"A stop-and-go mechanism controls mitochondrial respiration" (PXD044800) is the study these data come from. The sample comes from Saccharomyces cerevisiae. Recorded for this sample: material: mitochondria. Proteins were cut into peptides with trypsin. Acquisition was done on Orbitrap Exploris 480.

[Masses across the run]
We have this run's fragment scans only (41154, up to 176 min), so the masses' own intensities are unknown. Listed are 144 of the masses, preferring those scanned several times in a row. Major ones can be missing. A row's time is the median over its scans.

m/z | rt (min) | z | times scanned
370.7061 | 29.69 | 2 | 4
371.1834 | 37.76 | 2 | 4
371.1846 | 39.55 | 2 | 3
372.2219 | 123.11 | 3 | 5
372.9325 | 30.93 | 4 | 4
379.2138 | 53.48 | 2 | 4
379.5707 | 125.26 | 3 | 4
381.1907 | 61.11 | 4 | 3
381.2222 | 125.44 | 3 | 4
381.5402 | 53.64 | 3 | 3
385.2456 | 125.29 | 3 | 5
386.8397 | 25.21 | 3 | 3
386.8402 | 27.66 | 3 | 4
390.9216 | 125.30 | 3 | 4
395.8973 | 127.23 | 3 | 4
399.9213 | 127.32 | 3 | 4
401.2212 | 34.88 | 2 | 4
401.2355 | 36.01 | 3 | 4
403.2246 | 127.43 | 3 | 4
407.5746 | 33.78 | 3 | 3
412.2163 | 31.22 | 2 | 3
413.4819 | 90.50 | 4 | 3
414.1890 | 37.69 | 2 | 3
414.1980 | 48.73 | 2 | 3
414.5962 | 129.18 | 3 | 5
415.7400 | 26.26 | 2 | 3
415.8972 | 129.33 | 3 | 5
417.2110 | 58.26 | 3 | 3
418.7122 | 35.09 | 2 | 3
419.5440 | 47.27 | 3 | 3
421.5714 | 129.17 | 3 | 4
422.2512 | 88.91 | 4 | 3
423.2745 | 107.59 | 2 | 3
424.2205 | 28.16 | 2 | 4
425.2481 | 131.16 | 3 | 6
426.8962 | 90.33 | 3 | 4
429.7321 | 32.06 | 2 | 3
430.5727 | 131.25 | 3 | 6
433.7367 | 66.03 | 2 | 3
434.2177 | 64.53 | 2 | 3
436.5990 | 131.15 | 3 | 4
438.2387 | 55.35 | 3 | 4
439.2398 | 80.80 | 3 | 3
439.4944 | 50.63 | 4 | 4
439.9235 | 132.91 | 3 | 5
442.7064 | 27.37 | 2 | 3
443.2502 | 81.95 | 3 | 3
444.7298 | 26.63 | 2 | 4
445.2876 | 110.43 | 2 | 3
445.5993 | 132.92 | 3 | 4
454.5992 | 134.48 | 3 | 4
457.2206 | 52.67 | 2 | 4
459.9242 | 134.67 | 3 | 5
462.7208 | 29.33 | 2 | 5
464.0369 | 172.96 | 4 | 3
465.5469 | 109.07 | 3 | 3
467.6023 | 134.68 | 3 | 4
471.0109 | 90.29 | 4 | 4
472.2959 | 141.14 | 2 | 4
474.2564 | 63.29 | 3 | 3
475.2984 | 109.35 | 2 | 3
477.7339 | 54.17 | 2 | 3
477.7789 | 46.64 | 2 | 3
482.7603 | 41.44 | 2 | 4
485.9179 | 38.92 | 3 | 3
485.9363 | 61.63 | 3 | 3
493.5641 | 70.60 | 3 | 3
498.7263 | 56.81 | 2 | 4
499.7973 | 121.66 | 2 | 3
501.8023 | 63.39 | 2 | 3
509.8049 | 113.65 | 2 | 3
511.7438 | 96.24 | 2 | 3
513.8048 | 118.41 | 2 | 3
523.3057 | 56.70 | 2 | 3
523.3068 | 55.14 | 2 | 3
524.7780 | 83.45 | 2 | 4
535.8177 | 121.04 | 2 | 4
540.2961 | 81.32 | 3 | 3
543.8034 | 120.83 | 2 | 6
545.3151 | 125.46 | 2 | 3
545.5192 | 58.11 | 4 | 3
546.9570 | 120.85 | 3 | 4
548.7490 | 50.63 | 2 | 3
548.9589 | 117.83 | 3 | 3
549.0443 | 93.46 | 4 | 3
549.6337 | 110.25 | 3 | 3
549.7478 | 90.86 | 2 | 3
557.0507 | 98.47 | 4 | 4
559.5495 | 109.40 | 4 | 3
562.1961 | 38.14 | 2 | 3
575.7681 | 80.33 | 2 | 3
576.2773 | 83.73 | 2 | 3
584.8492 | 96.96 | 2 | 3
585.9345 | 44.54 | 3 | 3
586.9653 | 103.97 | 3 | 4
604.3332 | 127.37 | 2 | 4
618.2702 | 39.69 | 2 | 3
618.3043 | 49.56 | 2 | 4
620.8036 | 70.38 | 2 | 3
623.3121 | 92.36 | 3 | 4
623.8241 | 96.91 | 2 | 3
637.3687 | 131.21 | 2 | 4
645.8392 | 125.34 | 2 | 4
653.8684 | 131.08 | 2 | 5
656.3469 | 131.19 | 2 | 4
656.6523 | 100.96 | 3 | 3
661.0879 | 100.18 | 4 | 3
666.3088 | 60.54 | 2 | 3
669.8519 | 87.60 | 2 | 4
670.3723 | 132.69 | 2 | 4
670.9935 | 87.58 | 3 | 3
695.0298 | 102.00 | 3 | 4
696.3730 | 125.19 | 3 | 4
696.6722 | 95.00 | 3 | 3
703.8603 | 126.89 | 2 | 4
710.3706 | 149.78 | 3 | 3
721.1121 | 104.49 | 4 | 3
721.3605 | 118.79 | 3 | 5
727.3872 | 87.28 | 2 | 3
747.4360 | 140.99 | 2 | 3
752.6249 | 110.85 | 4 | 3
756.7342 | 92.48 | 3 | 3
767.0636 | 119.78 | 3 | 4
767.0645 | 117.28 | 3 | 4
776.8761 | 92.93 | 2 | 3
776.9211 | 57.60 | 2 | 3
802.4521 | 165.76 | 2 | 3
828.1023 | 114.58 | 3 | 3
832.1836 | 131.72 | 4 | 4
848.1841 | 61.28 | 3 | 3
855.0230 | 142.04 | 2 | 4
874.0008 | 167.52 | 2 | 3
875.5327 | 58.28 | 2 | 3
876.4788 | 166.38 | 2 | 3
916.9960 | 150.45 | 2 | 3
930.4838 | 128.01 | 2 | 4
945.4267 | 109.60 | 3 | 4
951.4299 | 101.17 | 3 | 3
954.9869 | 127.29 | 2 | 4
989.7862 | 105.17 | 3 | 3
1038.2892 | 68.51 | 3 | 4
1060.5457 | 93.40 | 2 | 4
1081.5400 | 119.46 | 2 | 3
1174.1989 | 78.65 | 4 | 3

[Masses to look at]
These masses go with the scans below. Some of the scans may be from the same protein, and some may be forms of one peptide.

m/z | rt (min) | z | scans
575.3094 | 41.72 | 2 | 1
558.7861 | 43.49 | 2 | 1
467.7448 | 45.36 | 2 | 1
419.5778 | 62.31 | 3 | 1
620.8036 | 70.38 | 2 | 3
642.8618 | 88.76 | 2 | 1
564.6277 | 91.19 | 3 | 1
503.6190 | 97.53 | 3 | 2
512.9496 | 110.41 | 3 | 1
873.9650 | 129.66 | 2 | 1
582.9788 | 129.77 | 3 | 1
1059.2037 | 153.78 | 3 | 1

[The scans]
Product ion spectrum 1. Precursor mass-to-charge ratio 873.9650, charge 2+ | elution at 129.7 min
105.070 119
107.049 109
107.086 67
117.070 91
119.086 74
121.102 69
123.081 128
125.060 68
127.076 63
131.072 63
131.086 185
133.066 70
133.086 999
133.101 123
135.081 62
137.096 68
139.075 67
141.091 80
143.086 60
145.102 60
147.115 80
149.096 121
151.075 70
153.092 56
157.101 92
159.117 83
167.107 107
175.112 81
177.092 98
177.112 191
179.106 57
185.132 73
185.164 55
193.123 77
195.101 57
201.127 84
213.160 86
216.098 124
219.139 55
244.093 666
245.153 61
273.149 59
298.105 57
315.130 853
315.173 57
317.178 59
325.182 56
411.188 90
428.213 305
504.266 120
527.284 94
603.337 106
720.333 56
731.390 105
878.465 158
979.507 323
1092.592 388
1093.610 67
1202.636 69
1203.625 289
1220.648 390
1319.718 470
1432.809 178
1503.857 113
Best match: NEALVQLTFQVDEIK (confidence 0.99)
Interpreted peaks:
* 147.115 = y1
* 504.266 = y4
* 603.337 = y5
* 731.390 = y6
* 878.465 = y7
* 979.507 = y8
* 1092.592 = y9
* 1220.648 = y10
* 1319.718 = y11
* 1432.809 = y12
* 1503.857 = y13
* 244.093 = b2
* 315.130 = b3
* 428.213 = b4
* 527.284 = b5
* 1202.636 = y10-H2O
* 1203.625 = y10-NH3
* 298.105 = b3-NH3
* 411.188 = b4-NH3
* 216.098 = a2
* 185.164 = int LV-CO
* 213.160 = int LV

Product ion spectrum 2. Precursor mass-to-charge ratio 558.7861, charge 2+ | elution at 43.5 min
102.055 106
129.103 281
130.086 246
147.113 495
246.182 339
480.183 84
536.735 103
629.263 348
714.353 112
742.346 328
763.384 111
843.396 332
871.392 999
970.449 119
Best match: [+27.9949]-SNRENIEVK (confidence 0.75) / S[+27.9949]NRENIEVK (confidence 0.05) / something unlisted (confidence 0.20)
Interpreted peaks for the leading candidate:
* 147.113 = y1
* 246.182 = y2
* 629.263 = b5
* 742.346 = b6
* 871.392 = b7
* 970.449 = b8
* 129.103 = y1-H2O
* 130.086 = y1-NH3
* 714.353 = a6
* 843.396 = a7
* 102.055 = immonium E

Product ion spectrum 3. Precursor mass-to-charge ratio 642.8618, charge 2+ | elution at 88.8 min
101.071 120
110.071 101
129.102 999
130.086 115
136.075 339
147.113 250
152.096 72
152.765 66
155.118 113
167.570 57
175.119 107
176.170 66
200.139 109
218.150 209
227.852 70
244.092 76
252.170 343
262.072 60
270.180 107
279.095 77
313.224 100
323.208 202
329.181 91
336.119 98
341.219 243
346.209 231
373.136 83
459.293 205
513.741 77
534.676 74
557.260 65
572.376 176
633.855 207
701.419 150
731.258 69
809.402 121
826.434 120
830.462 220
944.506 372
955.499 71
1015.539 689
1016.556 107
Best match: [+27.9949]-LKANEELLQAK (confidence 0.85) / something unlisted (confidence 0.15)
Interpreted peaks:
* 147.113 = y1
* 218.150 = y2
* 346.209 = y3
* 459.293 = y4
* 572.376 = y5
* 701.419 = y6
* 830.462 = y7
* 944.506 = y8
* 1015.539 = y9
* 270.180 = b2
* 341.219 = b3
* 826.434 = b7
* 129.102 = y1-H2O
* 130.086 = y1-NH3
* 200.139 = y2-H2O
* 329.181 = y3-NH3
* 252.170 = b2-H2O
* 323.208 = b3-H2O
* 809.402 = b7-NH3
* 313.224 = a3
* 633.855 = parent-H2O^2+
* 244.092 = int NE
* 373.136 = int NEE
* 101.071 = immonium Q

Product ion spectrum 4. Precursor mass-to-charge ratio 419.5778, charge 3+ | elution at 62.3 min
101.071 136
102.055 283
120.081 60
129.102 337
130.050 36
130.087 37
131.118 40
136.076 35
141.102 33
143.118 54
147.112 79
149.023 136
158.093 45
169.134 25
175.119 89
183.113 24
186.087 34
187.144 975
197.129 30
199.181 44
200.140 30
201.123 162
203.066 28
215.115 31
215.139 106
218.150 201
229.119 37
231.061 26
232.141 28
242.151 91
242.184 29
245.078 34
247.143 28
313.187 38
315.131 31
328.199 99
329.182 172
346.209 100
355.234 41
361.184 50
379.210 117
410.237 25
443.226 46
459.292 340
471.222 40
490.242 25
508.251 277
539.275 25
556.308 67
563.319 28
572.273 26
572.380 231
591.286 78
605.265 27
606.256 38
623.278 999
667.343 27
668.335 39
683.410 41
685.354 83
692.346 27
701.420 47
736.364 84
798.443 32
Compared with scan 3, the neutral mass is about 28.00 Da lighter. The peaks in common include that scan's y1, y2, y3, y4, y5 and y6. Shifted by that mass: scan 3's b2 to 242.184, b7 to 798.443.
Best match: LKANEELLQAK (confidence 0.99)
Interpreted peaks:
* 147.112 = y1
* 218.150 = y2
* 346.209 = y3
* 459.292 = y4
* 572.380 = y5
* 701.420 = y6
* 242.184 = b2
* 556.308 = b5
* 685.354 = b6
* 798.443 = b7
* 129.102 = y1-H2O
* 130.087 = y1-NH3
* 200.140 = y2-H2O
* 201.123 = y2-NH3
* 328.199 = y3-H2O
* 329.182 = y3-NH3
* 683.410 = y6-H2O
* 563.319 = y10-H2O^2+
* 410.237 = b4-NH3
* 539.275 = b5-NH3
* 667.343 = b6-H2O
* 668.335 = b6-NH3
* 313.187 = int LQA
* 315.131 = int ANE
* 355.234 = int LLQ
* 443.226 = int KANE
* 101.071 = immonium Q
* 102.055 = immonium E
Likely co-fragmented peptide: TLDEFGR (2+), giving y1 175.119, b2 215.139, y2 232.141, y3 379.210, y4 508.251, y5 623.278, y6 736.364

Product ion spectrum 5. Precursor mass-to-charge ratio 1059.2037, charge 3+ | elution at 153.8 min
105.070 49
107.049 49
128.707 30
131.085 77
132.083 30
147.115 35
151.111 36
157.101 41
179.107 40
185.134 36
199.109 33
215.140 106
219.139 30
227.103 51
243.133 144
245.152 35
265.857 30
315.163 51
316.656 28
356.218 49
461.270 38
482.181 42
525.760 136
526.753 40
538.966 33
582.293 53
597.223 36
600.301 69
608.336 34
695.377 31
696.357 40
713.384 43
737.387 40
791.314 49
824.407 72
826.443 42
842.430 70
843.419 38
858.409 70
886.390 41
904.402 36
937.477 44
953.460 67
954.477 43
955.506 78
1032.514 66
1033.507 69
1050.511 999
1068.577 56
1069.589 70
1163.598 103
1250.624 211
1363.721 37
Best match: EIIGSLNDLINSLNDSNLSIPESEFNSIK (confidence 0.99)
Interpreted peaks:
* 147.115 = y1
* 461.270 = y4
* 608.336 = y5
* 737.387 = y6
* 824.407 = y7
* 953.460 = y8
* 1050.511 = y9
* 525.760 = y9^2+
* 1163.598 = y10
* 582.293 = y10^2+
* 1250.624 = y11
* 1363.721 = y12
* 243.133 = b2
* 356.218 = b3
* 842.430 = b8
* 955.506 = b9
* 1068.577 = b10
* 1032.514 = y9-H2O
* 215.140 = a2
* 199.109 = int PE-CO
* 227.103 = int PE
* 1069.589 = b10 iso1

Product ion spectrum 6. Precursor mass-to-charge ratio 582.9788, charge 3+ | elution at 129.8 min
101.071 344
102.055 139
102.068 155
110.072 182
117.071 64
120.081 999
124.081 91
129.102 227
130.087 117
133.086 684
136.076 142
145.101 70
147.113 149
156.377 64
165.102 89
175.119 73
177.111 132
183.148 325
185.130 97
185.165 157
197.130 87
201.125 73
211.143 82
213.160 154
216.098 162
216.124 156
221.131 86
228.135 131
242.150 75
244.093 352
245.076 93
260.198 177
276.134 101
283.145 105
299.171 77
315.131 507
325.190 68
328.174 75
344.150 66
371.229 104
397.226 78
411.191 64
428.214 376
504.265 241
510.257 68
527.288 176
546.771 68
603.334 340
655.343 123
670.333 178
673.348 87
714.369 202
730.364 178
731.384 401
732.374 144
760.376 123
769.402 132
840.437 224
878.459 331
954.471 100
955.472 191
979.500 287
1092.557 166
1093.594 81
The same neutral mass as scan 1, in a different charge state and at about the same time. Recurring here: that scan's b4, b5, y1, y4, y5, y6, y7 and y8.
Best match: NEALVQLTFQVDEIK (confidence 0.99)
Interpreted peaks:
* 147.113 = y1
* 260.198 = y2
* 504.265 = y4
* 603.334 = y5
* 731.384 = y6
* 878.459 = y7
* 979.500 = y8
* 244.093 = b2
* 315.131 = b3
* 428.214 = b4
* 527.288 = b5
* 655.343 = b6
* 129.102 = y1-H2O
* 130.087 = y1-NH3
* 371.229 = y3-H2O
* 714.369 = y6-NH3
* 411.191 = b4-NH3
* 510.257 = b5-NH3
* 216.098 = a2
* 185.130 = int AL
* 185.165 = int LV-CO
* 213.160 = int LV
* 228.135 = int VQ
* 242.150 = int QL
* 245.076 = int DE
* 276.134 = int FQ
* 101.071 = immonium Q
* 102.055 = immonium E
* 120.081 = immonium F

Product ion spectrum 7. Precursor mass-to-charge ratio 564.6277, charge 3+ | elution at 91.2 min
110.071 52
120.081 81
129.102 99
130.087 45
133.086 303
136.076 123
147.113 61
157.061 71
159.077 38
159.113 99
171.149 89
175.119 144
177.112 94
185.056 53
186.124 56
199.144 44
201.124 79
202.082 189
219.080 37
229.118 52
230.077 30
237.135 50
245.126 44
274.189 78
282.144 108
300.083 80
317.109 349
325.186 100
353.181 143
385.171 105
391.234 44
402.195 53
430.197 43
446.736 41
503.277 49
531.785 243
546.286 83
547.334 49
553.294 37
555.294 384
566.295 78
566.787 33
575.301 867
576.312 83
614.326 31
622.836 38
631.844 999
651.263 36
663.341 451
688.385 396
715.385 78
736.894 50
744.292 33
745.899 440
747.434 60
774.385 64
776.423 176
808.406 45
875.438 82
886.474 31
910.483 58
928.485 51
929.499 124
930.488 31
Best match: SNDLLSGLTGSSQTRR (confidence 0.99)
Interpreted peaks:
* 175.119 = y1
* 446.736 = y8^2+
* 503.277 = y9^2+
* 531.785 = y10^2+
* 575.301 = y11^2+
* 631.844 = y12^2+
* 688.385 = y13^2+
* 745.899 = y14^2+
* 202.082 = b2
* 317.109 = b3
* 430.197 = b4
* 774.385 = y7-NH3
* 875.438 = y8-NH3
* 566.295 = y11-H2O^2+
* 566.787 = y11-NH3^2+
* 622.836 = y12-H2O^2+
* 736.894 = y14-H2O^2+
* 185.056 = b2-NH3
* 300.083 = b3-NH3
* 402.195 = a4
* 159.077 = int TG
* 201.124 = int LS
* 229.118 = int DL
* 230.077 = int ND

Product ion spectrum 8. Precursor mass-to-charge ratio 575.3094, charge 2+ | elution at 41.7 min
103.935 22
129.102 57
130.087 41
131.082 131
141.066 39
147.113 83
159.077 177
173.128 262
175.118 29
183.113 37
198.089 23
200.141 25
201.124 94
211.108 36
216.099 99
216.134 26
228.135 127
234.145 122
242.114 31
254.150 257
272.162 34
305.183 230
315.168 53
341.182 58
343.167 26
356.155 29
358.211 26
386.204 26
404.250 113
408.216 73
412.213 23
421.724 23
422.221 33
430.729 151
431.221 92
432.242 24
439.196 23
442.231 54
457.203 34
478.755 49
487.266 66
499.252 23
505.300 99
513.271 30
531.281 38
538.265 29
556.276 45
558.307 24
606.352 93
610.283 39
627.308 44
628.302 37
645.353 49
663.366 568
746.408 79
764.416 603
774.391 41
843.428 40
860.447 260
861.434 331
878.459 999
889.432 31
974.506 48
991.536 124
Best match: ASINTGTTVASK (confidence 0.99)
Interpreted peaks:
* 147.113 = y1
* 234.145 = y2
* 305.183 = y3
* 404.250 = y4
* 505.300 = y5
* 606.352 = y6
* 663.366 = y7
* 764.416 = y8
* 878.459 = y9
* 991.536 = y10
* 159.077 = b2
* 272.162 = b3
* 386.204 = b4
* 129.102 = y1-H2O
* 130.087 = y1-NH3
* 216.134 = y2-H2O
* 645.353 = y7-H2O
* 746.408 = y8-H2O
* 860.447 = y9-H2O
* 861.434 = y9-NH3
* 430.729 = y9-H2O^2+
* 431.221 = y9-NH3^2+
* 487.266 = y10-H2O^2+
* 531.281 = y11-NH3^2+
* 141.066 = b2-H2O
* 254.150 = b3-H2O
* 627.308 = b7-H2O
* 131.082 = a2
* 358.211 = a4
* 173.128 = int SI-CO
* 183.113 = int SI-H2O
* 198.089 = int NT-H2O
* 200.141 = int IN-CO
* 201.124 = int SI
* 216.099 = int NT
* 228.135 = int IN
* 315.168 = int SIN

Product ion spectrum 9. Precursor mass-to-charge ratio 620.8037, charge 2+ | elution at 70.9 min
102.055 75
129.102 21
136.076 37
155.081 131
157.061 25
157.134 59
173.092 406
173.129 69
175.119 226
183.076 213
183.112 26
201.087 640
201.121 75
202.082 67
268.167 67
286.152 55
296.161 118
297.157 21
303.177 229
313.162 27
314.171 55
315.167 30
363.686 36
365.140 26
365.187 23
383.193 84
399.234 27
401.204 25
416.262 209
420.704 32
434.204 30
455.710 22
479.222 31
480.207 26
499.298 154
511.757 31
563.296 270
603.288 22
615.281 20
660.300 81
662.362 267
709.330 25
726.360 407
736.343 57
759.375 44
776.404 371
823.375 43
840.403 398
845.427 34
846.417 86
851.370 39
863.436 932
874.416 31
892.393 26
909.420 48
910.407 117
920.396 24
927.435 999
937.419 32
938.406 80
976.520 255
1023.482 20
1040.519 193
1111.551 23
Best match: EALSNYM[+15.9949]IQR (confidence 0.99)
Interpreted peaks:
* 175.119 = y1
* 303.177 = y2
* 416.262 = y3
* 563.296 = y4
* 726.360 = y5
* 363.686 = y5^2+
* 840.403 = y6
* 420.704 = y6^2+
* 927.435 = y7
* 1040.519 = y8
* 1111.551 = y9
* 201.087 = b2
* 314.171 = b3
* 401.204 = b4
* 286.152 = y2-NH3
* 399.234 = y3-NH3
* 499.298 = y4-CH4SO
* 662.362 = y5-CH4SO
* 709.330 = y5-NH3
* 776.404 = y6-CH4SO
* 823.375 = y6-NH3
* 863.436 = y7-CH4SO
* 909.420 = y7-H2O
* 910.407 = y7-NH3
* 455.710 = y7-NH3^2+
* 976.520 = y8-CH4SO
* 511.757 = y8-H2O^2+
* 183.076 = b2-H2O
* 296.161 = b3-H2O
* 383.193 = b4-H2O
* 660.300 = b6-H2O
* 102.055 = a1
* 173.092 = a2
* 173.129 = int LS-CO
* 183.112 = int LS-H2O
* 201.121 = int LS
* 202.082 = int SN
* 297.157 = int LSN-H2O
* 315.167 = int LSN
* 136.076 = immonium Y

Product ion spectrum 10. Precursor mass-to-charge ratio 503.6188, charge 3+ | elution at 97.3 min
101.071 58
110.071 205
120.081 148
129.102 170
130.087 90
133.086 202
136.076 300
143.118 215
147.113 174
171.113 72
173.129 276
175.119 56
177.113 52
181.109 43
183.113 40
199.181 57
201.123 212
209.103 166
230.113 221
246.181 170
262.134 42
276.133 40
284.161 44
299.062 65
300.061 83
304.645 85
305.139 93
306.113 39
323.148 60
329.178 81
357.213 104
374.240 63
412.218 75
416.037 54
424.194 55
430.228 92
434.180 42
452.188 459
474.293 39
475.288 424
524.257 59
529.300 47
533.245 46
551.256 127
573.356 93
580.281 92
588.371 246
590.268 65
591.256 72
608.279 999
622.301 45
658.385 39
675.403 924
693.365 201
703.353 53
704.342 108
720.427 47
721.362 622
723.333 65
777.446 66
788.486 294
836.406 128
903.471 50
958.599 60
Best match: HANEVGLLSITQVK (confidence 0.99)
Interpreted peaks:
* 147.113 = y1
* 246.181 = y2
* 374.240 = y3
* 475.288 = y4
* 588.371 = y5
* 675.403 = y6
* 788.486 = y7
* 958.599 = y9
* 209.103 = b2
* 323.148 = b3
* 452.188 = b4
* 551.256 = b5
* 276.133 = b5^2+
* 608.279 = b6
* 304.645 = b6^2+
* 721.362 = b7
* 129.102 = y1-H2O
* 130.087 = y1-NH3
* 357.213 = y3-NH3
* 305.139 = b3-H2O
* 434.180 = b4-H2O
* 533.245 = b5-H2O
* 590.268 = b6-H2O
* 591.256 = b6-NH3
* 703.353 = b7-H2O
* 704.342 = b7-NH3
* 903.471 = b9-H2O
* 181.109 = a2
* 424.194 = a4
* 580.281 = a6
* 693.365 = a7
* 143.118 = int GL-CO
* 171.113 = int GL
* 173.129 = int LS-CO
* 183.113 = int LS-H2O
* 201.123 = int LS
* 230.113 = int TQ
* 430.228 = int SITQ
* 101.071 = immonium Q
* 110.071 = immonium H

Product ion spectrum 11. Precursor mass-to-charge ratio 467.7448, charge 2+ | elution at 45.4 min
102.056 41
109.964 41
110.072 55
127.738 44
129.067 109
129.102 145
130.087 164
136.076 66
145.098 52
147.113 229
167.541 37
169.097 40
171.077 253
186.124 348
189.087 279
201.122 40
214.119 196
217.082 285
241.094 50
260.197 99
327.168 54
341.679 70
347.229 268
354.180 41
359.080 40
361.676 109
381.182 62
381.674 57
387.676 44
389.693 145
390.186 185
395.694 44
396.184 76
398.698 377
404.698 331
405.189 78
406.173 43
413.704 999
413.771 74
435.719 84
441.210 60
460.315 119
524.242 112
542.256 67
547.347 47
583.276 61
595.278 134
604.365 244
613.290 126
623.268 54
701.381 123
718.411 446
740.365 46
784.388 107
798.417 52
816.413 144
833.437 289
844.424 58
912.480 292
Best match: TDNGSISIK (confidence 0.99)
Interpreted peaks:
* 147.113 = y1
* 260.197 = y2
* 347.229 = y3
* 460.315 = y4
* 547.347 = y5
* 604.365 = y6
* 718.411 = y7
* 833.437 = y8
* 217.082 = b2
* 129.102 = y1-H2O
* 130.087 = y1-NH3
* 701.381 = y7-NH3
* 816.413 = y8-NH3
* 189.087 = a2

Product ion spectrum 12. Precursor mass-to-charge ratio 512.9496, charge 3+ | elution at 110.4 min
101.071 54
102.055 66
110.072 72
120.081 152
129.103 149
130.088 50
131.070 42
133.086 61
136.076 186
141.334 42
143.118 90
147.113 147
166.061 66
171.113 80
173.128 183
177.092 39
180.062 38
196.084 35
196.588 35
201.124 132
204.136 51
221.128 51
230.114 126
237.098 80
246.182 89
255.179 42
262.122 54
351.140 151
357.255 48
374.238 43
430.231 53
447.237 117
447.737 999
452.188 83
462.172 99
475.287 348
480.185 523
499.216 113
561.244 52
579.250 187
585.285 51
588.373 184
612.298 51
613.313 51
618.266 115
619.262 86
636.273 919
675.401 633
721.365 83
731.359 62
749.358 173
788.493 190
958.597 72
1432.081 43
Against scan 10, the neutral mass is about 27.99 Da heavier. The peaks in common include that scan's y1, y2, y3, y4, y5, y6, y7 and y9. Moved by the same mass: scan 10's b2 to 237.098, b3 to 351.140, b4 to 480.185, b5 to 579.250, b6 to 636.273.
Best match: [+27.9949]-HANEVGLLSITQVK (confidence 0.90)
Interpreted peaks:
* 147.113 = y1
* 246.182 = y2
* 374.238 = y3
* 475.287 = y4
* 588.373 = y5
* 675.401 = y6
* 788.493 = y7
* 958.597 = y9
* 166.061 = b1
* 237.098 = b2
* 351.140 = b3
* 480.185 = b4
* 579.250 = b5
* 636.273 = b6
* 749.358 = b7
* 129.103 = y1-H2O
* 130.088 = y1-NH3
* 462.172 = b4-H2O
* 561.244 = b5-H2O
* 618.266 = b6-H2O
* 452.188 = a4
* 721.365 = a7
* 143.118 = int GL-CO
* 171.113 = int GL
* 173.128 = int LS-CO
* 201.124 = int LS
* 230.114 = int TQ
* 430.231 = int SITQ
* 101.071 = immonium Q
* 102.055 = immonium E
* 110.072 = immonium H

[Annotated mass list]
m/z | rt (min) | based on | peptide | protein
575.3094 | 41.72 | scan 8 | ASINTGTTVASK | MIC60
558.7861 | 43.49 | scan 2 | [+27.9949]-SNRENIEVK (uncertain) | MIC60, if the peptide is right
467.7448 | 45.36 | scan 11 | TDNGSISIK | MIC19
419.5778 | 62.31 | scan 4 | LKANEELLQAK | MIC60
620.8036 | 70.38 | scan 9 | EALSNYM[+15.9949]IQR | MIC60
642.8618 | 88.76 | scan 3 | [+27.9949]-LKANEELLQAK | MIC60
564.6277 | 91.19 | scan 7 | SNDLLSGLTGSSQTRR | MIC60
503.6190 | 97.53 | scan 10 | HANEVGLLSITQVK | MIC60
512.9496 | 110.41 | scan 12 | [+27.9949]-HANEVGLLSITQVK | MIC60
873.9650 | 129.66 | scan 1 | NEALVQLTFQVDEIK | MIC60
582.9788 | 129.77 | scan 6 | NEALVQLTFQVDEIK | MIC60
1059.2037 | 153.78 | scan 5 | EIIGSLNDLINSLNDSNLSIPESEFNSIK | MIC60

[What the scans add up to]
- Scans 1, 3, 4, 5, 6, 7, 8, 9, 10 and 12: 7 peptides of MICOS complex subunit MIC60 (MIC60, P36112). These scans cover residues 18-29, 103-118, 148-176, 195-204, 254-278 and 323-337 of its 540 residues. Scan 2 may belong here too.